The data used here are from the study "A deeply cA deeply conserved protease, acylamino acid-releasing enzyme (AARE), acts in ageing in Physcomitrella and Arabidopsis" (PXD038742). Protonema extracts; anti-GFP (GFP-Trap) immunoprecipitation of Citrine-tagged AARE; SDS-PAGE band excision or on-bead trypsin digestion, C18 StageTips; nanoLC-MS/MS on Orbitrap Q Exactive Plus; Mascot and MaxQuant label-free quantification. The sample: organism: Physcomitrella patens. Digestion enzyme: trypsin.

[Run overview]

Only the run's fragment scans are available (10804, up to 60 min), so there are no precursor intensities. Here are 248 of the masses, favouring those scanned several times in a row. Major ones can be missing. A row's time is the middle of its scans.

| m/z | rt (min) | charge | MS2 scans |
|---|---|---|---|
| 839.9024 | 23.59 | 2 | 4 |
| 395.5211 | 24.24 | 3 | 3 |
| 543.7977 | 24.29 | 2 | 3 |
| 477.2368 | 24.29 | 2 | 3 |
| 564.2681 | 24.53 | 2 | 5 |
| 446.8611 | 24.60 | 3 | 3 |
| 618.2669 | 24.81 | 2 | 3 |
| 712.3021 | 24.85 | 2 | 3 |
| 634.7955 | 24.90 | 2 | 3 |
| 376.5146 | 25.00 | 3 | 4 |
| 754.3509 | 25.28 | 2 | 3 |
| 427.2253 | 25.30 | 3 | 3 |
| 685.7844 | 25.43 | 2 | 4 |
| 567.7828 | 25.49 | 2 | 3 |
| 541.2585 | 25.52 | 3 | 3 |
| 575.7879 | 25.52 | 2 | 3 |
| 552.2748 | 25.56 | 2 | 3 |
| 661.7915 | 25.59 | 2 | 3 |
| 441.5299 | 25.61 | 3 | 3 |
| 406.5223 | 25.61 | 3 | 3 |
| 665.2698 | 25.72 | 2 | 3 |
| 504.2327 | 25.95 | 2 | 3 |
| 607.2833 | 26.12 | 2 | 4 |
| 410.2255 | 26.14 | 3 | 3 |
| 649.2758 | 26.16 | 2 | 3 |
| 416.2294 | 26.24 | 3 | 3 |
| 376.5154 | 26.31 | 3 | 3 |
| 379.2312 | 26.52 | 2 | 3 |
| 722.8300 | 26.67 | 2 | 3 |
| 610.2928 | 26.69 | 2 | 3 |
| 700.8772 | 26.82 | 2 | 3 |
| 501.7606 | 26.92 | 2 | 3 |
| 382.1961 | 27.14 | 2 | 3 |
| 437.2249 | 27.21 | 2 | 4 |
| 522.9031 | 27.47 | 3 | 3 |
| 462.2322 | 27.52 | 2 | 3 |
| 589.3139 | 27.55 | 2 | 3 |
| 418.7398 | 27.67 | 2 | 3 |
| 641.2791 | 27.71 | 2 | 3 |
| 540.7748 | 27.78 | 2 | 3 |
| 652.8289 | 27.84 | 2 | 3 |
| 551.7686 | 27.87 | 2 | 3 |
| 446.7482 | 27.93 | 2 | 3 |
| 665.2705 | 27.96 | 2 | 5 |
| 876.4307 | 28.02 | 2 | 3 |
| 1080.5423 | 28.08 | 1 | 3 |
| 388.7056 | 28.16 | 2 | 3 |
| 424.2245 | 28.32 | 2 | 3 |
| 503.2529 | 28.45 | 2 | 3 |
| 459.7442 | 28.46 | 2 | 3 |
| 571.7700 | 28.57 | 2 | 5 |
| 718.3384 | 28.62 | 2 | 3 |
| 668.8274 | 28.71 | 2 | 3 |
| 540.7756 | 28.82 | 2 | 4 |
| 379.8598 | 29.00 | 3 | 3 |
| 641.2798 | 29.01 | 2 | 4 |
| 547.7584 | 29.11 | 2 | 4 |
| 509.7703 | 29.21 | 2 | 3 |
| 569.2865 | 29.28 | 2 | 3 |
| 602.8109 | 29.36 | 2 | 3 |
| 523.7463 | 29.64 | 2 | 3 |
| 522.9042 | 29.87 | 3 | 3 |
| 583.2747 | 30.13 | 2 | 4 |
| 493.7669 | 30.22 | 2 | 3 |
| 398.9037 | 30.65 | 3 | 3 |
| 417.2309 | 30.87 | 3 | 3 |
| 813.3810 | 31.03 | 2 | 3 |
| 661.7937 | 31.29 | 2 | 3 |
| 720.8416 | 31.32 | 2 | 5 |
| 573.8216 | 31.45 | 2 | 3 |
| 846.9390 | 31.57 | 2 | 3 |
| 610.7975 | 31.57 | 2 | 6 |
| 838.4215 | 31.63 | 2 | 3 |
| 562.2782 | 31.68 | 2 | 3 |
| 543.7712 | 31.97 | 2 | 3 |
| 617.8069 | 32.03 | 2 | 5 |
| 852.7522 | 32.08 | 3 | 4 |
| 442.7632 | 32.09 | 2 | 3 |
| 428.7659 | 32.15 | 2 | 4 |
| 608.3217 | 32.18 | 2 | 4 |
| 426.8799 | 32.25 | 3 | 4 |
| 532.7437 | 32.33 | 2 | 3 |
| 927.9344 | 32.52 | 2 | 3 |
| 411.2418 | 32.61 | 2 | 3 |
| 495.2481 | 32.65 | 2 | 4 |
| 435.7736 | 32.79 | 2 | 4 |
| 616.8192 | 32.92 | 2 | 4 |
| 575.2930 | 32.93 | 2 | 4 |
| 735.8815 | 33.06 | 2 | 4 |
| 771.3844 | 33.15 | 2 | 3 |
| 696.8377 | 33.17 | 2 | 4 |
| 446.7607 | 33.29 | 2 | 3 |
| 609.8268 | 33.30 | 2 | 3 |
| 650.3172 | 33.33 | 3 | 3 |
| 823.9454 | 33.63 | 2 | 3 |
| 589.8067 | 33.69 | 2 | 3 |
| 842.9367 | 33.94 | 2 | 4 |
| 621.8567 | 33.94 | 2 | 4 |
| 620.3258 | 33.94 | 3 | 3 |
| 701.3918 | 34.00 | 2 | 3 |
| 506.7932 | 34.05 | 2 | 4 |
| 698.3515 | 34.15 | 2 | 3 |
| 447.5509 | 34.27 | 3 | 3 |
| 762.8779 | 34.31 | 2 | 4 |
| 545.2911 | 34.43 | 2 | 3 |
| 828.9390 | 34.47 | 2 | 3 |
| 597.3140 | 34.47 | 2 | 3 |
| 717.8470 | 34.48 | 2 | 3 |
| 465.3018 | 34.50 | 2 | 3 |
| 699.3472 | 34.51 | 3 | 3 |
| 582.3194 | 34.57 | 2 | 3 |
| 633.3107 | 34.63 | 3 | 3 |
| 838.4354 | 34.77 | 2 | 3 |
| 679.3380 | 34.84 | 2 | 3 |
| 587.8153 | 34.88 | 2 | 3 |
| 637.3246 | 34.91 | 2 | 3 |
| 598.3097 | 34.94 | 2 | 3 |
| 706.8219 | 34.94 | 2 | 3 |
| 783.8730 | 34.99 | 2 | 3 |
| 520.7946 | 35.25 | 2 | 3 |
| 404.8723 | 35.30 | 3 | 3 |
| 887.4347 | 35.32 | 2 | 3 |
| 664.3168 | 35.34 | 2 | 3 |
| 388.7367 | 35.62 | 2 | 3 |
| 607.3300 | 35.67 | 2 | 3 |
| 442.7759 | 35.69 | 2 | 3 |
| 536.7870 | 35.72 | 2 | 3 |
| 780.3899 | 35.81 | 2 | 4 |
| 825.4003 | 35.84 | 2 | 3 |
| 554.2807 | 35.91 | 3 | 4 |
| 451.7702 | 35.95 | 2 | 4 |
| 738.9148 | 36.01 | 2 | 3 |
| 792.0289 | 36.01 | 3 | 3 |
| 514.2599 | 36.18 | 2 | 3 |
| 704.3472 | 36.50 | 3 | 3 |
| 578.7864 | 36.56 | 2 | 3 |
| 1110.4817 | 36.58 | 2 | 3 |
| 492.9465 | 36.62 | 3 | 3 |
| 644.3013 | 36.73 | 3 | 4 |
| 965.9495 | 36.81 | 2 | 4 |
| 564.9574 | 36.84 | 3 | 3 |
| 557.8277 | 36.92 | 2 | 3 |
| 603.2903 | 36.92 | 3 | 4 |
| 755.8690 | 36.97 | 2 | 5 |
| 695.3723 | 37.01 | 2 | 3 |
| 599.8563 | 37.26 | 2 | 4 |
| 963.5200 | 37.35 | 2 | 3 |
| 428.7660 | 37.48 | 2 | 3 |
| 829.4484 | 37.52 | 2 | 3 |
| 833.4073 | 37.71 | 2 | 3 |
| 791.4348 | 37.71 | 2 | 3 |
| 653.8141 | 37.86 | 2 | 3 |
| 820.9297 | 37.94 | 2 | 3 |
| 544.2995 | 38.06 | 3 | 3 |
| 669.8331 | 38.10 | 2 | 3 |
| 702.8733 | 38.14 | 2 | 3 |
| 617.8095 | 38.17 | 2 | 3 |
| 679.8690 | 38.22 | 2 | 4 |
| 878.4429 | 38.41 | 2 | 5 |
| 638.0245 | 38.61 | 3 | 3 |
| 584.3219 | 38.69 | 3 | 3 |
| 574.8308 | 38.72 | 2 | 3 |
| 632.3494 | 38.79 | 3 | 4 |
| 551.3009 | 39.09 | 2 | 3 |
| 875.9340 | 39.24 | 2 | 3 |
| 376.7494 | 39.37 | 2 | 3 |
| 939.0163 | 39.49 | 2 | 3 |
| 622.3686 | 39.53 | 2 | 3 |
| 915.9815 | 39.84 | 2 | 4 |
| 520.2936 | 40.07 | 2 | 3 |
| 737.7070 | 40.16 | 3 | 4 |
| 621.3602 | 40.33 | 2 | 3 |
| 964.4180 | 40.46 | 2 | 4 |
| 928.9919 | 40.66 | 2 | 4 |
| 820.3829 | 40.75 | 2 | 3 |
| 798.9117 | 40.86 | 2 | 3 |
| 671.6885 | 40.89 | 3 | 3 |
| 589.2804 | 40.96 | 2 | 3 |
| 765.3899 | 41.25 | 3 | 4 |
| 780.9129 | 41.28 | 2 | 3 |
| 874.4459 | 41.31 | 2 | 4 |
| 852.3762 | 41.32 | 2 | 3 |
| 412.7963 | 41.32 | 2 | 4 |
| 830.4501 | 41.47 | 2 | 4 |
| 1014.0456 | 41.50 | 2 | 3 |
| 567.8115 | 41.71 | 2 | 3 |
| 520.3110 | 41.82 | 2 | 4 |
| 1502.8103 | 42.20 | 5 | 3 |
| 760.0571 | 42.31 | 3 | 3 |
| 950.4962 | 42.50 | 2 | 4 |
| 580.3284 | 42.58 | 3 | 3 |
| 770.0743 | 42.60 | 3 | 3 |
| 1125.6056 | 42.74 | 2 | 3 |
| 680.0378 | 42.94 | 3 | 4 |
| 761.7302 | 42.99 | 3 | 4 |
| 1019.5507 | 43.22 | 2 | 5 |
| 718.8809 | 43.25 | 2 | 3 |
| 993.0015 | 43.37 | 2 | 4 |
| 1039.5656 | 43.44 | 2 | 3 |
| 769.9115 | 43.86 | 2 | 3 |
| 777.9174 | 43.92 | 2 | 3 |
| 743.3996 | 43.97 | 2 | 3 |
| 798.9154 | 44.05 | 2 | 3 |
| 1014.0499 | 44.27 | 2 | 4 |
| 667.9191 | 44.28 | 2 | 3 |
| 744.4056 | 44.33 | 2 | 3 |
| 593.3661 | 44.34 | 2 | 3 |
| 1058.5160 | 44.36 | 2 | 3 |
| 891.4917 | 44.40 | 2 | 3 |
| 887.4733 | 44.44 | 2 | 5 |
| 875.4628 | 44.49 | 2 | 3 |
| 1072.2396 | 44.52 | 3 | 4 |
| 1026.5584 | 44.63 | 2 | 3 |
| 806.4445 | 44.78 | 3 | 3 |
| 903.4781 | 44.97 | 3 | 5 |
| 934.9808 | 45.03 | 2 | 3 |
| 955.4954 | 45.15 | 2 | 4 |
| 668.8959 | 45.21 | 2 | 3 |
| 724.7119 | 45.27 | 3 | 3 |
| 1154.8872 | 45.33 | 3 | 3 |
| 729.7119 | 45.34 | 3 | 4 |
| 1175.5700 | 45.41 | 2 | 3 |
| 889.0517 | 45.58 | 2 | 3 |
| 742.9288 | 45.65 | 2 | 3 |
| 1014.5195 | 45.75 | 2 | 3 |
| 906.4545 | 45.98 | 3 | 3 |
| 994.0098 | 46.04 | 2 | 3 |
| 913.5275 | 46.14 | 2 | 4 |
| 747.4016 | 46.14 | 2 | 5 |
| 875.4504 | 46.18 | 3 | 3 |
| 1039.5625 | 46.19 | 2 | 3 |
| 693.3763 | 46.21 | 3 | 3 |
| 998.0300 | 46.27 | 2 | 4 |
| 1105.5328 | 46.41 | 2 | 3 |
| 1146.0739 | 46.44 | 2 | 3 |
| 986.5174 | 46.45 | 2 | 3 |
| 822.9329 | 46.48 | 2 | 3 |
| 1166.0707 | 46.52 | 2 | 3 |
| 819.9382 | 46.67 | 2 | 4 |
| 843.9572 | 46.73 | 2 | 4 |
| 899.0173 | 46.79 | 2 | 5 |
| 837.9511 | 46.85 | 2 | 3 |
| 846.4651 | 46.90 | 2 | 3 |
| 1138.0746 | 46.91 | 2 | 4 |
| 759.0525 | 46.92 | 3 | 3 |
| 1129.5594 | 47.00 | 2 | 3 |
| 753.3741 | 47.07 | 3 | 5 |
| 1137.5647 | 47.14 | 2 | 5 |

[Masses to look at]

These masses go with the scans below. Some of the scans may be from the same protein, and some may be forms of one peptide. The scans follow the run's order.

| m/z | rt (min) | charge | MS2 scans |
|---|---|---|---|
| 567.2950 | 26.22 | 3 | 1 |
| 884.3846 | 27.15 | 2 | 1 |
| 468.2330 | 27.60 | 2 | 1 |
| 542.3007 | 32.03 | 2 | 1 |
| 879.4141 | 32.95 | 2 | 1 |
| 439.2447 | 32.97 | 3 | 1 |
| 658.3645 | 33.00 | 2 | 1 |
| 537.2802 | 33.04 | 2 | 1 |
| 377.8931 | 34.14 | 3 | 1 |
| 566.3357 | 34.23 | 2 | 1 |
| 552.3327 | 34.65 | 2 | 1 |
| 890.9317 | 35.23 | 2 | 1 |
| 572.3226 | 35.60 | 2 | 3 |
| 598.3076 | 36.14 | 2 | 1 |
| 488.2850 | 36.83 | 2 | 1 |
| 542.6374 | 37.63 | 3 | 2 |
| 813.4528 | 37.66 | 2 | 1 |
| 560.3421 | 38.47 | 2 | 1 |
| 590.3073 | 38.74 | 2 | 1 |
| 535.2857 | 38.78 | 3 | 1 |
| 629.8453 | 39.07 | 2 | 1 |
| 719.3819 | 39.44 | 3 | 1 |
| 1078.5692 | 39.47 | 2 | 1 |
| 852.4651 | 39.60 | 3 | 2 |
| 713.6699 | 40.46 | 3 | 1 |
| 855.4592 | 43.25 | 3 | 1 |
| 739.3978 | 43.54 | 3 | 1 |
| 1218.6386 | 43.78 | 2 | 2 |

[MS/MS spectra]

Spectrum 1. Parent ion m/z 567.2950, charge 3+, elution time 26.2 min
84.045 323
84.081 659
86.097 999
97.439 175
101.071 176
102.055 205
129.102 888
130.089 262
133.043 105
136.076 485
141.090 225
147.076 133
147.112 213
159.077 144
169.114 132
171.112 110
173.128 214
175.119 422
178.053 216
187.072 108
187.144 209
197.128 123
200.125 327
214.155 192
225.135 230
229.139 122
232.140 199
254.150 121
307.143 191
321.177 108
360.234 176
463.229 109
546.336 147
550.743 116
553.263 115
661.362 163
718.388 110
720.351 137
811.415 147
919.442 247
Best hit: unidentified

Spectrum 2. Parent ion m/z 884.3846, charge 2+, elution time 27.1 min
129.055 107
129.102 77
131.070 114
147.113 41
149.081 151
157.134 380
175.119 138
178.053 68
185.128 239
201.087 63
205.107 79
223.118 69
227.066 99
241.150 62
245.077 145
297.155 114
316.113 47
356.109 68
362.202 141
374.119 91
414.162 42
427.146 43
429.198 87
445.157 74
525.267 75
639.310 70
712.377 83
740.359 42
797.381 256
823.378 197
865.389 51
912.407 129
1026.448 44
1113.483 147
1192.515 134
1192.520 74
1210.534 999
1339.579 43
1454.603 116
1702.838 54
Best hit: AIEDEPSNDGTNYSQK (high, 99%)
Source protein: CRM domain-containing protein (LOC112289733, A0A7I4F1H1, Physcomitrium patens)
Peak assignments: {"147.113": "y1 +K", "362.202": "y3 +SQ", "525.267": "y4 +Y", "639.310": "y5 +N", "740.359": "y6 +T", "797.381": "y7 +G", "912.407": "y8 +D", "1026.448": "y9 +N", "1113.483": "y10 +S", "1210.534": "y11 +P", "1339.579": "y12 +E", "1454.603": "y13 +D", "185.128": "b2 +AI", "429.198": "b4 +ED", "129.102": "y1-H2O", "1192.520": "y11-H2O", "157.134": "a2", "227.066": "int. ED-H2O", "245.077": "int. ED", "356.109": "int. EDE-H2O", "374.119": "int. EDE", "414.162": "int. PSND"}

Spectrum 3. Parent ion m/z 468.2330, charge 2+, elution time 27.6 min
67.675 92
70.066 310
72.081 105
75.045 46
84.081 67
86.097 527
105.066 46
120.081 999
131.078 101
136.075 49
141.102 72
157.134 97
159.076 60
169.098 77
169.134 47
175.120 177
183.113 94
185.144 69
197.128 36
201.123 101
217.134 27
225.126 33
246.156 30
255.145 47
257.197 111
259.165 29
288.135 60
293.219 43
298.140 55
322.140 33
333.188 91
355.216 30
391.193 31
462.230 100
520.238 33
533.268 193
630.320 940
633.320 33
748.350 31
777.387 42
Best hit: ASFPAESAR (high, 99%)
Source protein: Uncharacterized protein (LOC112288944, A0A2K1JV90, Physcomitrium patens)
Peak assignments: {"175.120": "y1 +R", "246.156": "y2 +A", "333.188": "y3 +S", "462.230": "y4 +E", "533.268": "y5 +A", "630.320": "y6 +P", "777.387": "y7 +F", "159.076": "b2 +AS", "288.135": "b3-H2O", "141.102": "int. PA-CO", "169.098": "int. PA", "298.140": "int. PAE", "70.066": "imm. P", "120.081": "imm. F"}
Likely interfering peptide: IADIESER/2 at m/z 466.74, with y3 391.193, y4 520.238, y5 633.320, y6 748.350

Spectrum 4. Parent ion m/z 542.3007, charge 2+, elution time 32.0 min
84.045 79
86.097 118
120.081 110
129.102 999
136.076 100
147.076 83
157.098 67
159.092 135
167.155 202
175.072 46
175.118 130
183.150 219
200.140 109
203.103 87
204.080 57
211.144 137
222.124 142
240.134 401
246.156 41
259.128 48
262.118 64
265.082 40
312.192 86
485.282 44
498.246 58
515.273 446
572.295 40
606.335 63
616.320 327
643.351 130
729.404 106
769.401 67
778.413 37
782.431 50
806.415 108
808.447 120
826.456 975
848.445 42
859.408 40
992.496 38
Best hit: EKPLTPWGR (high, 99%)
Source protein: Large ribosomal subunit protein uL2c (rpl2, P60407, Physcomitrium patens)
Peak assignments: {"175.118": "y1 +R", "515.273": "y4 +PWG", "616.320": "y5 +T", "729.404": "y6 +L", "826.456": "y7 +P", "498.246": "y4-NH3", "808.447": "y7-H2O", "240.134": "b2-H2O", "183.150": "int. PL-CO", "211.144": "int. PL", "312.192": "int. PLT", "84.045": "imm. E-H2O", "86.097": "imm. L/I", "159.092": "imm. W"}

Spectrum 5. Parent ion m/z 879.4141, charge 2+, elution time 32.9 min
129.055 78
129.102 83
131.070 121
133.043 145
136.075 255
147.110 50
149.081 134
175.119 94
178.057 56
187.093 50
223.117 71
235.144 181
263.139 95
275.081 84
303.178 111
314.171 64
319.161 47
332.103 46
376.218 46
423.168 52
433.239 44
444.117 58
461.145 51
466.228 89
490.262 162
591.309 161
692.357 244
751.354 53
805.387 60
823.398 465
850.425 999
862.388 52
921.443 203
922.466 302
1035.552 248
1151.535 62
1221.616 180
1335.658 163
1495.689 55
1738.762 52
Best hit: VYC(cam)NGELVMTTGGTQK (high, 99%)
Source protein: Large ribosomal subunit protein bL31c (LOC112281585, A0A7I4DJV1, Physcomitrium patens)
Peak assignments: {"376.218": "y3 +TQK", "433.239": "y4 +G", "490.262": "y5 +G", "591.309": "y6 +T", "692.357": "y7 +T", "823.398": "y8 +M", "922.466": "y9 +V", "1035.552": "y10 +L", "1221.616": "y12 +GE", "1335.658": "y13 +N", "1495.689": "y14 +C(cam)", "263.139": "b2 +VY", "423.168": "b3 +C(cam)", "129.102": "y1-H2O", "805.387": "y8-H2O", "235.144": "a2", "275.081": "int. C(cam)N", "332.103": "int. C(cam)NG", "461.145": "int. C(cam)NGE", "133.043": "imm. C(cam)", "136.075": "imm. Y"}

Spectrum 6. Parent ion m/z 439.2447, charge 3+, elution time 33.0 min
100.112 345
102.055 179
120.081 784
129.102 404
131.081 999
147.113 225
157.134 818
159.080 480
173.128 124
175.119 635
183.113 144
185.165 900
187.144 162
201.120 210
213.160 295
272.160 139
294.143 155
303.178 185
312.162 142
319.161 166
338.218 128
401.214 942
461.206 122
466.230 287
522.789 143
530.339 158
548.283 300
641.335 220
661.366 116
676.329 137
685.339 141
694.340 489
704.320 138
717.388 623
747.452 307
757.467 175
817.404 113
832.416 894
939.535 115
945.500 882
Best hit: SALVLDADRVEK (fairly high, 90%)
Source protein: Large ribosomal subunit protein bL31c (LOC112281585, A0A7I4DJV1, Physcomitrium patens)
Peak assignments: {"147.113": "y1 +K", "717.388": "y6", "832.416": "y7 +D", "945.500": "y8 +L", "522.789": "y9^2 +V", "272.160": "b3 +SAL", "129.102": "y1-H2O", "131.081": "a2", "102.055": "imm. E"}

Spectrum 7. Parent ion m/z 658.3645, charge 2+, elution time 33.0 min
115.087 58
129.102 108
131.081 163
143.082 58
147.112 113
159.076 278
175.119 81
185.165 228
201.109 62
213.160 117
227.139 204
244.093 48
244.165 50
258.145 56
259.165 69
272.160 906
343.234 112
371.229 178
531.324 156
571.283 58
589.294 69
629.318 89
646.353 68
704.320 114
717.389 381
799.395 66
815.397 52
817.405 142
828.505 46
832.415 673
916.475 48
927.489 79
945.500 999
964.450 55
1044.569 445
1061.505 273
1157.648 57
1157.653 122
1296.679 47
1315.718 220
The same neutral mass as scan 6, at another charge and at about the same time. The peaks in common include scan 6's b3, y1, y6, y7 and y8.
Best hit: SALVLDADRVEK (high, 99%)
Source protein: Large ribosomal subunit protein bL31c (LOC112281585, A0A7I4DJV1, Physcomitrium patens)
Peak assignments: {"147.112": "y1 +K", "531.324": "y4 +RVE", "646.353": "y5 +D", "717.389": "y6 +A", "832.415": "y7 +D", "945.500": "y8 +L", "1044.569": "y9 +V", "1157.653": "y10 +L", "159.076": "b2 +SA", "272.160": "b3 +L", "371.229": "b4 +V", "129.102": "y1-H2O", "258.145": "y2-H2O", "927.489": "y8-H2O", "131.081": "a2", "244.165": "a3", "343.234": "a4", "1315.718": "parent", "185.165": "int. LV-CO", "213.160": "int. LV"}

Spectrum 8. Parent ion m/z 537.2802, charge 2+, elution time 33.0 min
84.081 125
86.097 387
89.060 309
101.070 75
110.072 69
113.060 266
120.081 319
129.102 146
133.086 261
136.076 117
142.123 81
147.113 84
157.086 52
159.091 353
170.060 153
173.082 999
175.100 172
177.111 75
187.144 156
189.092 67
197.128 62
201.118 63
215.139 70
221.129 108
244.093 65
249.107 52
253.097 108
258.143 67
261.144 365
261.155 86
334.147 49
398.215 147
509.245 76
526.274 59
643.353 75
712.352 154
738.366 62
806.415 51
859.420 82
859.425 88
Best hit: LTFWQHNK (high, 99%)
Source protein: Large ribosomal subunit protein uL2c (rpl2, P60407, Physcomitrium patens)
Peak assignments: {"147.113": "y1 +K", "261.155": "y2 +N", "398.215": "y3 +H", "526.274": "y4 +Q", "712.352": "y5 +W", "859.420": "y6 +F", "215.139": "b2 +LT", "129.102": "y1-H2O", "509.245": "y4-NH3", "197.128": "b2-H2O", "187.144": "a2", "84.081": "imm. K-NH3", "86.097": "imm. L/I", "101.070": "imm. Q", "110.072": "imm. H", "120.081": "imm. F", "159.091": "imm. W"}

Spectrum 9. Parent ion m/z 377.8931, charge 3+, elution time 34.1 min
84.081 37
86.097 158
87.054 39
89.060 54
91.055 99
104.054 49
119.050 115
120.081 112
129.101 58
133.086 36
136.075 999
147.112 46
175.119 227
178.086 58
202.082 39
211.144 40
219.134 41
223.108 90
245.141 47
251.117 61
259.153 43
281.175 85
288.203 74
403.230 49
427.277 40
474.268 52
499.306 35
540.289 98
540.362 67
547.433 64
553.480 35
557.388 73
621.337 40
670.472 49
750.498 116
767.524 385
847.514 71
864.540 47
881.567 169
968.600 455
Best hit: YSNPLILRR (high, 99%)
Source protein: Large ribosomal subunit protein uL2c (rpl2, P60407, Physcomitrium patens)
Peak assignments: {"175.119": "y1 +R", "557.388": "y4 +ILR", "670.472": "y5 +L", "767.524": "y6 +P", "881.567": "y7 +N", "968.600": "y8 +S", "427.277": "y3-NH3", "540.362": "y4-NH3", "750.498": "y6-NH3", "864.540": "y7-NH3", "223.108": "a2", "202.082": "int. SN", "211.144": "int. PL", "86.097": "imm. L/I", "87.054": "imm. N", "136.075": "imm. Y"}

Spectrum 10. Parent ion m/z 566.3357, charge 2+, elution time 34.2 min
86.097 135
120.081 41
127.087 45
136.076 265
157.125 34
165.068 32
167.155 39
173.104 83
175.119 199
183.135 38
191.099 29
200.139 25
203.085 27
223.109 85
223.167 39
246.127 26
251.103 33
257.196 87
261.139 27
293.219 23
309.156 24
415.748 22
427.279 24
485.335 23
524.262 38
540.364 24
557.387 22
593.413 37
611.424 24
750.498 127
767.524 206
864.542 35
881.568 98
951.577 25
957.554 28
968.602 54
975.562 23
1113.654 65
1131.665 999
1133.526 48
The same neutral mass as scan 9, in a different charge state and at about the same time. Shared peaks include scan 9's y1, y4, y6, y7 and y8.
Best hit: YSNPLILRR (high, 99%)
Source protein: Large ribosomal subunit protein uL2c (rpl2, P60407, Physcomitrium patens)
Peak assignments: {"175.119": "y1 +R", "557.387": "y4 +ILR", "767.524": "y6 +PL", "881.568": "y7 +N", "968.602": "y8 +S", "251.103": "b2 +YS", "957.554": "b8", "427.279": "y3-NH3", "540.364": "y4-NH3", "750.498": "y6-NH3", "864.542": "y7-NH3", "951.577": "y8-NH3", "223.109": "a2", "1131.665": "parent", "593.413": "int. PLILR", "86.097": "imm. L/I", "136.076": "imm. Y"}

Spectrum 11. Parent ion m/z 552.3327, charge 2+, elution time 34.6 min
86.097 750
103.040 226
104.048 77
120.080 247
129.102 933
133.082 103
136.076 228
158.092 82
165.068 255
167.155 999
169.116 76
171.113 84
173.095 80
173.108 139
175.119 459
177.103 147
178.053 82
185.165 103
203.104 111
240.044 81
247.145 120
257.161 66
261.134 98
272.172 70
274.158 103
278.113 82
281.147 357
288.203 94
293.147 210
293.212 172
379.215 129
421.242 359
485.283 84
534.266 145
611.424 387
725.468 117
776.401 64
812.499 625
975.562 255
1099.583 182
Best hit: KYSNPLILR (high, 99%)
Source protein: Large ribosomal subunit protein uL2c (rpl2, P60407, Physcomitrium patens)
Peak assignments: {"175.119": "y1 +R", "288.203": "y2 +L", "611.424": "y5 +PLI", "725.468": "y6 +N", "812.499": "y7 +S", "975.562": "y8 +Y", "158.092": "y1-NH3", "274.158": "b2-H2O", "86.097": "imm. L/I", "136.076": "imm. Y"}

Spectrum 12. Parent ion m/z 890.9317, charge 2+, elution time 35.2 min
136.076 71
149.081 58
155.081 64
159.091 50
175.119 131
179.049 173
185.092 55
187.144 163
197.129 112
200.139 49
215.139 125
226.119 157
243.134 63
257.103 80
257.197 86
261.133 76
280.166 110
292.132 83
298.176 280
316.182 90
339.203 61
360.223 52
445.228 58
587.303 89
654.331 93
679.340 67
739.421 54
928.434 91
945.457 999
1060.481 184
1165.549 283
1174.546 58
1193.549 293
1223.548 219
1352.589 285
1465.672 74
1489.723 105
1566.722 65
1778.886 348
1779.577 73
Best hit: ITTIEYDPNRTANIC(cam) (high, 99%)
Source protein: Large ribosomal subunit protein uL2c (rpl2, P60407, Physcomitrium patens)
Peak assignments: {"179.049": "y1 +C(cam)", "292.132": "y2 +I", "945.457": "y8", "1060.481": "y9 +D", "1223.548": "y10 +Y", "1352.589": "y11 +E", "1465.672": "y12 +I", "1566.722": "y13 +T", "215.139": "b2 +IT", "1489.723": "b13", "928.434": "y8-NH3", "197.129": "b2-H2O", "298.176": "b3-H2O", "679.340": "b12-H2O^2", "187.144": "a2", "243.134": "int. IE", "445.228": "int. TTIE", "654.331": "int. PNRTAN", "136.076": "imm. Y"}

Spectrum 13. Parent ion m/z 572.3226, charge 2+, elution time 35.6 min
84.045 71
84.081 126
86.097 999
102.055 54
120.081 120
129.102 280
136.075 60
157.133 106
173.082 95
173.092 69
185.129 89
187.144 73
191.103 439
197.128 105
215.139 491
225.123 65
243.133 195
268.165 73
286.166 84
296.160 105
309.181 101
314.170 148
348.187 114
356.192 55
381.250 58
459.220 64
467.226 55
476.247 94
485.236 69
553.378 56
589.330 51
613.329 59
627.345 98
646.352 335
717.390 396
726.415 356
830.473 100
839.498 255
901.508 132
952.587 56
Best hit: ELALAGLQNSK (high, 99%)
Source protein: Uncharacterized protein (LOC112288944, A0A2K1JV90, Physcomitrium patens)
Peak assignments: {"348.187": "y3 +NSK", "476.247": "y4 +Q", "589.330": "y5 +L", "646.352": "y6 +G", "717.390": "y7 +A", "830.473": "y8 +L", "901.508": "y9 +A", "243.133": "b2 +EL", "314.170": "b3 +A", "129.102": "y1-H2O", "459.220": "y4-NH3", "286.166": "y5-H2O^2", "225.123": "b2-H2O", "296.160": "b3-H2O", "102.055": "a1", "215.139": "a2", "157.133": "int. LA-CO", "185.129": "int. LA", "356.192": "int. LQN", "84.045": "imm. E-H2O", "84.081": "imm. K-NH3", "86.097": "imm. L/I"}
Likely interfering peptide: IKEAGGAVILTA/2 at m/z 571.84, with y2 191.103, b7 627.345, b8 726.415, b9 839.498, b10 952.587

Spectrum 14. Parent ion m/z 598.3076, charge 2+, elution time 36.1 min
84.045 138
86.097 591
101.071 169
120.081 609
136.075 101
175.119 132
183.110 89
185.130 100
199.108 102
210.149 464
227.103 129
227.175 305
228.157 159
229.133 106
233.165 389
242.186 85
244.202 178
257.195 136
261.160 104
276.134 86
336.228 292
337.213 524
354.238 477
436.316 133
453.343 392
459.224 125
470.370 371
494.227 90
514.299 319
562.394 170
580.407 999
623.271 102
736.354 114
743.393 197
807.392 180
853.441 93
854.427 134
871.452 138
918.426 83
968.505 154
Best hit: LFQALEM(ox)EAK (high, 99%)
Source protein: Uncharacterized protein (LOC112288944, A0A2K1JV90, Physcomitrium patens)
Peak assignments: {"494.227": "y4", "623.271": "y5 +E", "736.354": "y6 +L", "807.392": "y7 +A", "261.160": "b2 +LF", "743.393": "y7-CH4SO", "871.452": "y8-CH4SO", "918.426": "y8-NH3", "459.224": "y8-H2O^2", "233.165": "a2", "84.045": "imm. E-H2O", "86.097": "imm. L/I", "101.071": "imm. Q", "120.081": "imm. F"}

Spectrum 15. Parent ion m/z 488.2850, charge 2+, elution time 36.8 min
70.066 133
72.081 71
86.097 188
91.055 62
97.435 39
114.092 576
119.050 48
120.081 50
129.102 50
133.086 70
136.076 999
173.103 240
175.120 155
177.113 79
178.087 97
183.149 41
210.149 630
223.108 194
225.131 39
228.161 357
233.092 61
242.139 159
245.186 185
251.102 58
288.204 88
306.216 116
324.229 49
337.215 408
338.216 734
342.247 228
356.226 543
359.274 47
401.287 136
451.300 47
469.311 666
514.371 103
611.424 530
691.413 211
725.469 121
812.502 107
Relative to scan 11, this peptide measures about 128.10 Da lighter. The peaks in common include scan 11's y1, y2, y5, y6 and y7.
Best hit: YSNPLILR (high, 99%)
Source protein: Large ribosomal subunit protein uL2c (rpl2, P60407, Physcomitrium patens)
Peak assignments: {"175.120": "y1 +R", "288.204": "y2 +L", "401.287": "y3 +I", "514.371": "y4 +L", "611.424": "y5 +P", "306.216": "y5^2", "725.469": "y6 +N", "812.502": "y7 +S", "251.102": "b2 +YS", "233.092": "b2-H2O", "223.108": "a2", "324.229": "int. PLI", "70.066": "imm. P", "86.097": "imm. L/I", "136.076": "imm. Y"}

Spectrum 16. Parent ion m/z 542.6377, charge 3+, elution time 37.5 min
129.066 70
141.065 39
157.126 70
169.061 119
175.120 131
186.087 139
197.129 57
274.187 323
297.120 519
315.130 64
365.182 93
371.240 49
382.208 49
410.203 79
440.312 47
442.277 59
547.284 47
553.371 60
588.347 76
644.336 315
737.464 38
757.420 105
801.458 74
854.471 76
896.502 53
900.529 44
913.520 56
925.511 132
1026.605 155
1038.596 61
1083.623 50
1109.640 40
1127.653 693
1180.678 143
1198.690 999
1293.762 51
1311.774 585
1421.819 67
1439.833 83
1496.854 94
Best hit: EGQLATLRLPSGEVR (high, 99%)
Source protein: Large ribosomal subunit protein uL2c (rpl2, P60407, Physcomitrium patens)
Peak assignments: {"175.120": "y1 +R", "274.187": "y2 +V", "547.284": "y5 +SGE", "644.336": "y6 +P", "757.420": "y7 +L", "913.520": "y8 +R", "1026.605": "y9 +L", "1127.653": "y10 +T", "1198.690": "y11 +A", "1311.774": "y12 +L", "1439.833": "y13 +Q", "1496.854": "y14 +G", "315.130": "b3 +EGQ", "896.502": "y8-NH3", "1109.640": "y10-H2O", "1180.678": "y11-H2O", "1293.762": "y12-H2O", "1421.819": "y13-H2O", "169.061": "b2-H2O", "297.120": "b3-H2O", "410.203": "b4-H2O", "186.087": "int. GQ", "371.240": "int. TLR", "442.277": "int. ATLR"}

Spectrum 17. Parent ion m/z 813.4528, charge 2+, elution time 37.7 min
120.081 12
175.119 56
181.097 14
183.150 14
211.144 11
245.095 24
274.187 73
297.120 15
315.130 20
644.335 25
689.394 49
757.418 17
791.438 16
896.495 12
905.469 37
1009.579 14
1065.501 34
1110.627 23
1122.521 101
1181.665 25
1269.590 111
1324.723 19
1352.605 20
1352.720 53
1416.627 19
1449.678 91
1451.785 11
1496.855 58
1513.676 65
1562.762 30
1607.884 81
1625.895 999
Same neutral mass as scan 16, at another charge and at about the same time. The peaks in common include scan 16's b3, y1, y2, y6, y7 and y14.
Best hit: EGQLATLRLPSGEVR (fairly high, 90%)
Source protein: Large ribosomal subunit protein uL2c (rpl2, P60407, Physcomitrium patens)
Peak assignments: {"175.119": "y1 +R", "274.187": "y2 +V", "644.335": "y6", "757.418": "y7 +L", "1496.855": "y14", "315.130": "b3 +EGQ", "1352.720": "b13", "1451.785": "b14 +V", "896.495": "y8-NH3", "1009.579": "y9-NH3", "1110.627": "y10-NH3", "1181.665": "y11-NH3", "297.120": "b3-H2O", "1324.723": "a13", "1625.895": "parent"}
Likely interfering peptide: LPM(ox)FGC(cam)TDSSQVLR/2 at m/z 813.88, with b2 211.144, y6 689.394, y8 905.469, y9 1065.501, y10 1122.521, y11 1269.590, y12 1416.627, y13 1513.676

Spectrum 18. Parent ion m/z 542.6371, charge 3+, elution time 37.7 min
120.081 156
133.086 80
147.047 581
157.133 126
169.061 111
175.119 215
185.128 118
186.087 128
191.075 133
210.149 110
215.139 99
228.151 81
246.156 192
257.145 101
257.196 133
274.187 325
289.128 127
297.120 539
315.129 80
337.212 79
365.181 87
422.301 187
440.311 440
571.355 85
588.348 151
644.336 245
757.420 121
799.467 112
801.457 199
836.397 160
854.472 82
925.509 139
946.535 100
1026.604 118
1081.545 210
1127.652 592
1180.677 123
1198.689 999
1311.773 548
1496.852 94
Same neutral mass as scan 17, at another charge and at about the same time. Recurring here: that scan's b3, y1, y2, y6, y7 and y14.
Best hit: EGQLATLRLPSGEVR (high, 99%)
Source protein: Large ribosomal subunit protein uL2c (rpl2, P60407, Physcomitrium patens)
Peak assignments: {"175.119": "y1 +R", "274.187": "y2 +V", "644.336": "y6", "757.420": "y7 +L", "1026.604": "y9 +LR", "1127.652": "y10 +T", "1198.689": "y11 +A", "1311.773": "y12 +L", "1496.852": "y14 +GQ", "315.129": "b3 +EGQ", "1180.677": "y11-H2O", "169.061": "b2-H2O", "297.120": "b3-H2O", "157.133": "int. LA-CO", "185.128": "int. LA", "186.087": "int. GQ", "215.139": "int. TL"}

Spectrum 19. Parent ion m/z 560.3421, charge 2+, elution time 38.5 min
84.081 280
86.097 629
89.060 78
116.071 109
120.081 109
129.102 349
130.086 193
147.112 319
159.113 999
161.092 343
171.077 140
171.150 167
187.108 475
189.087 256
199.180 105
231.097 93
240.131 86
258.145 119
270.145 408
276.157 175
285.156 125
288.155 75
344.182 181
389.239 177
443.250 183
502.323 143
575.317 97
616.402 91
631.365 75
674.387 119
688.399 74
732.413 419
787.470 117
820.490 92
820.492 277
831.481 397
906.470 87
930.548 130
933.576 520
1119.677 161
Best hit: SVLGFKELVK (fairly high, 90%)
Source protein: Large ribosomal subunit protein uL2c (rpl2, P60407, Physcomitrium patens)
Peak assignments: {"147.112": "y1 +K", "616.402": "y5", "820.492": "y7 +GF", "933.576": "y8 +L", "187.108": "b2 +SV", "129.102": "y1-H2O", "130.086": "y1-NH3", "159.113": "a2", "1119.677": "parent", "258.145": "int. KE", "84.081": "imm. K-NH3", "86.097": "imm. L/I", "120.081": "imm. F"}
Likely interfering peptide: TSVVTELIEK/2 at m/z 559.82, with b2 189.087, y2 276.157, b3 288.155, y3 389.239, y4 502.323, y5 631.365, y6 732.413, y7 831.481, y8 930.548

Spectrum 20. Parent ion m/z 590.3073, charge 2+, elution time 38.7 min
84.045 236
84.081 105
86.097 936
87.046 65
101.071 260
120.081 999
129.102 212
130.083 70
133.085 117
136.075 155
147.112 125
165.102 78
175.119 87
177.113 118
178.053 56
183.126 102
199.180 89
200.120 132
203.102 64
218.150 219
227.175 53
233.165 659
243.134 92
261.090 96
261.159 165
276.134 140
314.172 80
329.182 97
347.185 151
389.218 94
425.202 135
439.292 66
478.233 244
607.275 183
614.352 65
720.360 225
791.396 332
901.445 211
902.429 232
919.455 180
Compared with scan 14, this peptide measures about 16.00 Da lighter. The peaks in common include scan 14's b2. Shifted by that mass: scan 14's y4 to 478.233, y5 to 607.275, y6 to 720.360, y7 to 791.396.
Best hit: LFQALEMEAK (high, 99%)
Source protein: Uncharacterized protein (LOC112288944, A0A2K1JV90, Physcomitrium patens)
Peak assignments: {"147.112": "y1 +K", "218.150": "y2 +A", "478.233": "y4 +ME", "607.275": "y5 +E", "720.360": "y6 +L", "791.396": "y7 +A", "919.455": "y8 +Q", "261.159": "b2 +LF", "389.218": "b3 +Q", "129.102": "y1-H2O", "329.182": "y3-H2O", "901.445": "y8-H2O", "902.429": "y8-NH3", "233.165": "a2", "243.134": "int. LE", "261.090": "int. EM", "276.134": "int. FQ", "314.172": "int. ALE", "84.045": "imm. E-H2O", "84.081": "imm. K-NH3", "86.097": "imm. L/I", "101.071": "imm. Q", "120.081": "imm. F"}

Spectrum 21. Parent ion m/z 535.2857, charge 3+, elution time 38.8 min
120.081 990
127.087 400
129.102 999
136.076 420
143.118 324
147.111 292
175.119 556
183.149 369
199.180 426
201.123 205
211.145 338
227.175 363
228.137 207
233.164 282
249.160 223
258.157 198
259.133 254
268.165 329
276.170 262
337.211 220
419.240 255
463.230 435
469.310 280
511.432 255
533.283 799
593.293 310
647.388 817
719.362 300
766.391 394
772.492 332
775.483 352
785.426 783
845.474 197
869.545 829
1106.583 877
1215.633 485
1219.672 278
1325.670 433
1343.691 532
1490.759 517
Best hit: IFQALEIEAEERR (fairly high, 90%)
Source protein: a variant or close relative of Uncharacterized protein (LOC112288944, A0A2K1JV90, Physcomitrium patens)
Peak assignments: {"175.119": "y1 +R", "1215.633": "y10", "1343.691": "y11 +Q", "1490.759": "y12 +F", "1325.670": "y11-H2O", "233.164": "a2", "120.081": "imm. F"}
Likely interfering peptide: IGPLISEDKPLYVR/3 at m/z 533.98, with b3 268.165, y5 647.388, y6 775.483, y9 1106.583, y10 1219.672

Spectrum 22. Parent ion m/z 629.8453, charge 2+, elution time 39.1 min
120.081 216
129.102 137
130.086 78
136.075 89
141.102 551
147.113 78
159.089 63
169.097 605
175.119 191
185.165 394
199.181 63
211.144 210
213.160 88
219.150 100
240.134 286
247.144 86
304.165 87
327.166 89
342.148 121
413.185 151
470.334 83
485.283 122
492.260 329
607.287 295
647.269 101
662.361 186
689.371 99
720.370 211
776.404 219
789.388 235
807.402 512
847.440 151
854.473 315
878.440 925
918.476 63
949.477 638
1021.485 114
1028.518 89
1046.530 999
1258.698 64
Best hit: LVPAASLDSVMR (high, 99%)
Source protein: Uncharacterized protein (LOC112288944, A0A2K1JV90, Physcomitrium patens)
Peak assignments: {"175.119": "y1 +R", "492.260": "y4 +SVM", "607.287": "y5 +D", "720.370": "y6 +L", "807.402": "y7 +S", "878.440": "y8 +A", "949.477": "y9 +A", "1046.530": "y10 +P", "213.160": "b2 +LV", "789.388": "y7-H2O", "1028.518": "y10-H2O", "185.165": "a2", "141.102": "int. PA-CO", "169.097": "int. PA", "240.134": "int. PAA", "327.166": "int. PAAS"}

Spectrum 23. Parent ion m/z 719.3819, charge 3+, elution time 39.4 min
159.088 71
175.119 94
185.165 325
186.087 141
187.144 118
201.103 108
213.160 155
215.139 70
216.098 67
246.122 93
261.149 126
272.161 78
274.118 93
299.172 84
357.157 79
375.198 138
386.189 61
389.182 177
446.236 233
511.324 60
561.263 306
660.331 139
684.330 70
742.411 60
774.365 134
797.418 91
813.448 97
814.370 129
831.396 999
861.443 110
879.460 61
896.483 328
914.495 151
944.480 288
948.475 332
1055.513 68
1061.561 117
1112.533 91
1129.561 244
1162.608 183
Best hit: LVSQNSLATIGQIGNVDANNK (high, 99%)
Source protein: Large ribosomal subunit protein uL2c (rpl2, P60407, Physcomitrium patens)
Peak assignments: {"375.198": "y3 +NNK", "446.236": "y4 +A", "561.263": "y5 +D", "660.331": "y6 +V", "831.396": "y8 +GN", "944.480": "y9 +I", "1129.561": "y11 +GQ", "213.160": "b2 +LV", "742.411": "b7", "813.448": "b8 +A", "914.495": "b9 +T", "814.370": "y8-NH3", "1055.513": "y10-NH3", "1112.533": "y11-NH3", "896.483": "b9-H2O", "185.165": "a2", "186.087": "int. GQ", "187.144": "int. TI-CO", "215.139": "int. TI", "216.098": "int. SQ", "272.161": "int. SLA", "299.172": "int. IGQ"}

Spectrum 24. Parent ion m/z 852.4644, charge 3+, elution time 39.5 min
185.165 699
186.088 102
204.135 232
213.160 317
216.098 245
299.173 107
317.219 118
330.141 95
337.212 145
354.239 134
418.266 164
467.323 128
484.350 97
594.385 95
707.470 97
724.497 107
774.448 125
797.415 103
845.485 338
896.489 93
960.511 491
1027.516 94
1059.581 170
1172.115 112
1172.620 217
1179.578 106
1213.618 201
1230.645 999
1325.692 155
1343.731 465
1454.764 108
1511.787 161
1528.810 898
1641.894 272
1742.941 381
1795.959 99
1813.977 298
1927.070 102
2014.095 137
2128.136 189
Relative to scan 23, the neutral mass is about 399.25 Da heavier. Shared peaks include scan 23's b2. Shifted by that mass: scan 23's y3 to 774.448 (y7 here), y4 to 845.485 (y8 here), y5 to 960.511 (y9 here), y6 to 1059.581 (y10 here), y8 to 1230.645 (y12 here).
Best hit: LVSQNSLATIGQIGNVDANNKTIGK (high, 99%)
Source protein: Large ribosomal subunit protein uL2c (rpl2, P60407, Physcomitrium patens)
Peak assignments: {"204.135": "y2 +GK", "317.219": "y3 +I", "418.266": "y4 +T", "774.448": "y7 +NNK", "845.485": "y8 +A", "960.511": "y9 +D", "1059.581": "y10 +V", "1230.645": "y12 +GN", "1343.731": "y13 +I", "1528.810": "y15 +GQ", "1641.894": "y16 +I", "1742.941": "y17 +T", "1813.977": "y18 +A", "1927.070": "y19 +L", "2014.095": "y20 +S", "2128.136": "y21 +N", "1172.115": "y23^2 +SQ", "213.160": "b2 +LV", "1213.618": "y12-NH3", "1454.764": "y14-NH3", "1511.787": "y15-NH3", "1795.959": "y18-H2O", "896.489": "b9-H2O", "185.165": "a2", "186.088": "int. GQ", "216.098": "int. SQ", "299.173": "int. IGQ", "330.141": "int. SQN", "1172.620": "y23^2+i"}

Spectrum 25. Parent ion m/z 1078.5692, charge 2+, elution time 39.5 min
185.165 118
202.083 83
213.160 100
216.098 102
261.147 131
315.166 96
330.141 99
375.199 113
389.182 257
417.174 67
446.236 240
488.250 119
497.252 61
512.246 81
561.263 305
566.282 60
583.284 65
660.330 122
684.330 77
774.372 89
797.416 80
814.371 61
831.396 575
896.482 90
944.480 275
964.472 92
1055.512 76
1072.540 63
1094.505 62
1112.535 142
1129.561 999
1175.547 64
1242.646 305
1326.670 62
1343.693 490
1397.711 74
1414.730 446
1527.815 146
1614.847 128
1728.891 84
The same neutral mass as scan 23, at another charge and at about the same time. Recurring here: scan 23's b2, y3, y4, y5, y6, y8, y9 and y11.
Best hit: LVSQNSLATIGQIGNVDANNK (high, 99%)
Source protein: Large ribosomal subunit protein uL2c (rpl2, P60407, Physcomitrium patens)
Peak assignments: {"375.199": "y3 +NNK", "446.236": "y4 +A", "561.263": "y5 +D", "660.330": "y6 +V", "774.372": "y7 +N", "831.396": "y8 +G", "944.480": "y9 +I", "1072.540": "y10 +Q", "1129.561": "y11 +G", "1242.646": "y12 +I", "1343.693": "y13 +T", "1414.730": "y14 +A", "1527.815": "y15 +L", "1614.847": "y16 +S", "1728.891": "y17 +N", "213.160": "b2 +LV", "814.371": "y8-NH3", "1055.512": "y10-NH3", "1112.535": "y11-NH3", "1326.670": "y13-NH3", "1397.711": "y14-NH3", "896.482": "b9-H2O", "185.165": "a2", "202.083": "int. NS", "216.098": "int. SQ", "315.166": "int. VSQ", "330.141": "int. SQN", "417.174": "int. SQNS"}

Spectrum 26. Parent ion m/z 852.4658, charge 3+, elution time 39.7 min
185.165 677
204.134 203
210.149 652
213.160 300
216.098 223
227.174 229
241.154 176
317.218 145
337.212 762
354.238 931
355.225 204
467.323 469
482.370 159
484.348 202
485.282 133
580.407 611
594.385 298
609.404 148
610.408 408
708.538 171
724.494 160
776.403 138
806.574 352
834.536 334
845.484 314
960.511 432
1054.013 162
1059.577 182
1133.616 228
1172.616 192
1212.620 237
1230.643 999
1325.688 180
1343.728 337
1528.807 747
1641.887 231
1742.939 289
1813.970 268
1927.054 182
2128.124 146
The same precursor as scan 24 and at about the same time. The peaks in common include scan 24's y12, y13, y15, y16, y17, y18, y19 and y21.
Best hit: LVSQNSLATIGQIGNVDANNKTIGK (high, 99%)
Source protein: Large ribosomal subunit protein uL2c (rpl2, P60407, Physcomitrium patens)
Peak assignments: {"204.134": "y2 +GK", "317.218": "y3 +I", "845.484": "y8", "960.511": "y9 +D", "1059.577": "y10 +V", "1230.643": "y12 +GN", "1343.728": "y13 +I", "1528.807": "y15 +GQ", "1641.887": "y16 +I", "1742.939": "y17 +T", "1813.970": "y18 +A", "1927.054": "y19 +L", "2128.124": "y21 +NS", "213.160": "b2 +LV", "185.165": "a2", "216.098": "int. SQ"}

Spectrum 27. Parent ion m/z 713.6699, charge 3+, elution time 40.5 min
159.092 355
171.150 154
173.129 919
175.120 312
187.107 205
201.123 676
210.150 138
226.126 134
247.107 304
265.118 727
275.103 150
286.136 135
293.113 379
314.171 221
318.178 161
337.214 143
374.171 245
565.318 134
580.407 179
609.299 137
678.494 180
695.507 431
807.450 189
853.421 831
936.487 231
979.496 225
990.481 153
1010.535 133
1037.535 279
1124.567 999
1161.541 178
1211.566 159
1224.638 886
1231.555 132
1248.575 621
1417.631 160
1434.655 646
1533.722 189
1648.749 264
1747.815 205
Best hit: EYVVDVWSGNHPFYQGNK (high, 99%)
Source protein: Large ribosomal subunit protein bL31c (LOC112281585, A0A7I4DJV1, Physcomitrium patens)
Peak assignments: {"318.178": "y3 +GNK", "609.299": "y5 +YQ", "853.421": "y7 +PF", "990.481": "y8 +H", "1161.541": "y10 +GN", "1248.575": "y11 +S", "1434.655": "y12 +W", "1533.722": "y13 +V", "1648.749": "y14 +D", "1747.815": "y15 +V", "293.113": "b2 +EY", "1231.555": "y11-NH3", "1417.631": "y12-NH3", "275.103": "b2-H2O", "374.171": "b3-H2O", "265.118": "a2", "314.171": "int. VVD", "159.092": "imm. W"}

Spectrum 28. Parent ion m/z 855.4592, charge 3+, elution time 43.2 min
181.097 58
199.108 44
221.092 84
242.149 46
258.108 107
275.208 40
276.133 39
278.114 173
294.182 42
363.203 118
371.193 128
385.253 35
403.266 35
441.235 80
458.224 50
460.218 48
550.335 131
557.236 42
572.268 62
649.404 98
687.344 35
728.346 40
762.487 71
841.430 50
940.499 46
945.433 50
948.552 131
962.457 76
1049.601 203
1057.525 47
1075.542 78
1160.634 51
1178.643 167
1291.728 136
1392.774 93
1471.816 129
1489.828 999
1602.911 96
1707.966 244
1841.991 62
Best hit: YGGINSIQEIPTLETGEIVFQKK (high, 99%)
Source protein: Large ribosomal subunit protein bL31c (LOC112281585, A0A7I4DJV1, Physcomitrium patens)
Peak assignments: {"275.208": "y2 +KK", "403.266": "y3 +Q", "550.335": "y4 +F", "649.404": "y5 +V", "762.487": "y6 +I", "948.552": "y8 +GE", "1049.601": "y9 +T", "1178.643": "y10 +E", "1291.728": "y11 +L", "1392.774": "y12 +T", "1489.828": "y13 +P", "1602.911": "y14 +I", "221.092": "b2 +YG", "278.114": "b3 +G", "962.457": "b9", "1075.542": "b10 +I", "385.253": "y3-H2O", "1160.634": "y10-H2O", "1471.816": "y13-H2O", "1841.991": "y16-H2O", "687.344": "b7-H2O", "945.433": "b9-NH3", "1057.525": "b10-H2O", "181.097": "int. PT-H2O", "199.108": "int. PT", "242.149": "int. IQ", "258.108": "int. QE", "276.133": "int. FQ", "371.193": "int. IQE", "441.235": "int. EIPT", "458.224": "int. SIQE"}

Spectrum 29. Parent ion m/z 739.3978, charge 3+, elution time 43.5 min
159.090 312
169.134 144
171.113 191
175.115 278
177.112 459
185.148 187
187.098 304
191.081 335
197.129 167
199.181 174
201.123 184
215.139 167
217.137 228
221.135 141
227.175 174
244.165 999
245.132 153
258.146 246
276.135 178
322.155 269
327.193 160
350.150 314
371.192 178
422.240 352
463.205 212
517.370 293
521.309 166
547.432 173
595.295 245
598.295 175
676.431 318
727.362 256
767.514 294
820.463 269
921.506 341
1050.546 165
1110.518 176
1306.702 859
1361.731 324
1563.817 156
Best hit: GINSIQEIPTLETGEIVFQK (fairly high, 90%)
Source protein: Large ribosomal subunit protein bL31c (LOC112281585, A0A7I4DJV1, Physcomitrium patens)
Peak assignments: {"422.240": "y3 +FQK", "521.309": "y4 +V", "820.463": "y7 +GEI", "921.506": "y8 +T", "1050.546": "y9 +E", "1361.731": "y12 +PTL", "171.113": "b2 +GI", "258.146": "y2-NH3"}

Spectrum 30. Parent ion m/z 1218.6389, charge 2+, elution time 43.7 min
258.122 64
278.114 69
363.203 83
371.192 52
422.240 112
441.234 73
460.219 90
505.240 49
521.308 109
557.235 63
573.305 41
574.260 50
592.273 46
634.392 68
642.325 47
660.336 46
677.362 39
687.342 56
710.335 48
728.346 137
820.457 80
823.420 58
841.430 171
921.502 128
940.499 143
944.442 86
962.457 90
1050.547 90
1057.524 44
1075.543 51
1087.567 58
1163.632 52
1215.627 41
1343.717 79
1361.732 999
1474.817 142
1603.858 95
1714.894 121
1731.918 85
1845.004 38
Against scan 28, the neutral mass is about 128.09 Da lighter. The peaks in common include that scan's b3, b9 and b10. Shifted by that mass: that scan's y4 to 422.240 (y3 here), y5 to 521.308 (y4 here), y6 to 634.392 (y5 here), y8 to 820.457 (y7 here), y9 to 921.502 (y8 here).
Best hit: YGGINSIQEIPTLETGEIVFQK (high, 99%)
Source protein: Large ribosomal subunit protein bL31c (LOC112281585, A0A7I4DJV1, Physcomitrium patens)
Peak assignments: {"422.240": "y3 +FQK", "521.308": "y4 +V", "634.392": "y5 +I", "820.457": "y7 +GE", "921.502": "y8 +T", "1050.547": "y9 +E", "1163.632": "y10 +L", "1361.732": "y12 +PT", "1474.817": "y13 +I", "1603.858": "y14 +E", "1731.918": "y15 +Q", "1845.004": "y16 +I", "278.114": "b3 +YGG", "505.240": "b5 +IN", "592.273": "b6 +S", "962.457": "b9 +IQE", "1075.543": "b10 +I", "1343.717": "y12-H2O", "1714.894": "y15-NH3", "574.260": "b6-H2O", "687.342": "b7-H2O", "944.442": "b9-H2O", "1057.524": "b10-H2O", "371.192": "int. IQE", "441.234": "int. EIPT"}

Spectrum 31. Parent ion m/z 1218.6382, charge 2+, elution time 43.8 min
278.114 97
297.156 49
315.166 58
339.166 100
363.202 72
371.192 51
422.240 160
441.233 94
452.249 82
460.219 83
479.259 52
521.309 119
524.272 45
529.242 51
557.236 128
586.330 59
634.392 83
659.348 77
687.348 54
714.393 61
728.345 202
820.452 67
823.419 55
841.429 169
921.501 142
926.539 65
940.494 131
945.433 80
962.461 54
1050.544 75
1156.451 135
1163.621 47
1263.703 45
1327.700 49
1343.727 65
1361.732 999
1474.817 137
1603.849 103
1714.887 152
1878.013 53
The same precursor as scan 30 and at about the same time. The peaks in common include that scan's y5, y7, y8, y9, y10, y12, y13 and y14.
Best hit: YGGINSIQEIPTLETGEIVFQK (high, 99%)
Source protein: Large ribosomal subunit protein bL31c (LOC112281585, A0A7I4DJV1, Physcomitrium patens)
Peak assignments: {"422.240": "y3 +FQK", "521.309": "y4 +V", "634.392": "y5 +I", "820.452": "y7 +GE", "921.501": "y8 +T", "1050.544": "y9 +E", "1163.621": "y10 +L", "1361.732": "y12 +PT", "1474.817": "y13 +I", "1603.849": "y14 +E", "278.114": "b3 +YGG", "962.461": "b9", "1343.727": "y12-H2O", "1714.887": "y15-NH3", "687.348": "b7-H2O", "945.433": "b9-NH3", "297.156": "int. INS-H2O", "315.166": "int. INS", "371.192": "int. IQE", "441.233": "int. EIPT"}

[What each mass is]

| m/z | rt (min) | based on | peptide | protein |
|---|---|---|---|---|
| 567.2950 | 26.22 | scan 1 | unknown | - |
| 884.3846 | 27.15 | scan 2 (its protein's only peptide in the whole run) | AIEDEPSNDGTNYSQK | CRM domain-containing protein (A0A7I4F1H1) (rests on one peptide) |
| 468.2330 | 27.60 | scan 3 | ASFPAESAR | Uncharacterized protein (A0A2K1JV90) |
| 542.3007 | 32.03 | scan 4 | EKPLTPWGR | rpl2 |
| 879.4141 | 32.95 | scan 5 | VYC(cam)NGELVMTTGGTQK | Large ribosomal subunit protein bL31c (A0A7I4DJV1) |
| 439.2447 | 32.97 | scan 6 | SALVLDADRVEK | Large ribosomal subunit protein bL31c (A0A7I4DJV1) |
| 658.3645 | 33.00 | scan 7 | SALVLDADRVEK | Large ribosomal subunit protein bL31c (A0A7I4DJV1) |
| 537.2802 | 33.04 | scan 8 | LTFWQHNK | rpl2 |
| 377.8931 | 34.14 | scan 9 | YSNPLILRR | rpl2 |
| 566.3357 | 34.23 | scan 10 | YSNPLILRR | rpl2 |
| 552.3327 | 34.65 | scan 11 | KYSNPLILR | rpl2 |
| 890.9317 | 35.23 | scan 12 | ITTIEYDPNRTANIC(cam) | rpl2 |
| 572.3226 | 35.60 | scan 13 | ELALAGLQNSK | Uncharacterized protein (A0A2K1JV90) |
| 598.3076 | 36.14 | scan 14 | LFQALEM(ox)EAK | Uncharacterized protein (A0A2K1JV90) |
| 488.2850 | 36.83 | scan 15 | YSNPLILR | rpl2 |
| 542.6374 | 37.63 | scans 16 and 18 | EGQLATLRLPSGEVR | rpl2 |
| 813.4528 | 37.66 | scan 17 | EGQLATLRLPSGEVR | rpl2 |
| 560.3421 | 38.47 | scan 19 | SVLGFKELVK | rpl2 |
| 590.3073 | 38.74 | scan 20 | LFQALEMEAK | Uncharacterized protein (A0A2K1JV90) |
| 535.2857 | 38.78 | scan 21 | IFQALEIEAEERR | a variant or close relative of Uncharacterized protein (A0A2K1JV90) |
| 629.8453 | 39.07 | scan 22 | LVPAASLDSVMR | Uncharacterized protein (A0A2K1JV90) |
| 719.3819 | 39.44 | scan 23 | LVSQNSLATIGQIGNVDANNK | rpl2 |
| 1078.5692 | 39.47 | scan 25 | LVSQNSLATIGQIGNVDANNK | rpl2 |
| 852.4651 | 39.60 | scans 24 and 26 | LVSQNSLATIGQIGNVDANNKTIGK | rpl2 |
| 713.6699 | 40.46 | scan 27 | EYVVDVWSGNHPFYQGNK | Large ribosomal subunit protein bL31c (A0A7I4DJV1) |
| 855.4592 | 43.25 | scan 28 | YGGINSIQEIPTLETGEIVFQKK | Large ribosomal subunit protein bL31c (A0A7I4DJV1) |
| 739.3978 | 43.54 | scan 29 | GINSIQEIPTLETGEIVFQK | Large ribosomal subunit protein bL31c (A0A7I4DJV1) |
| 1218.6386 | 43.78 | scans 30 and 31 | YGGINSIQEIPTLETGEIVFQK | Large ribosomal subunit protein bL31c (A0A7I4DJV1) |

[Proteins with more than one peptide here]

- Scans 3, 13, 14, 20, 21 and 22: 5 peptides of Uncharacterized protein (LOC112288944, A0A2K1JV90, Physcomitrium patens) or of its close relatives.
- Scans 4, 8, 9, 10, 11, 12, 15, 16, 17, 18, 19, 23, 24, 25 and 26: 10 peptides of Large ribosomal subunit protein uL2c (rpl2, P60407, Physcomitrium patens). These scans cover residues 17-26, 33-40, 78-92, 168-207, 244-252 and 264-273 of its 277 residues.
- Scans 5, 6, 7, 27, 28, 29, 30 and 31: 6 peptides of Large ribosomal subunit protein bL31c (LOC112281585, A0A7I4DJV1, Physcomitrium patens). These scans cover residues 103-148 and 153-175 of its 188 residues.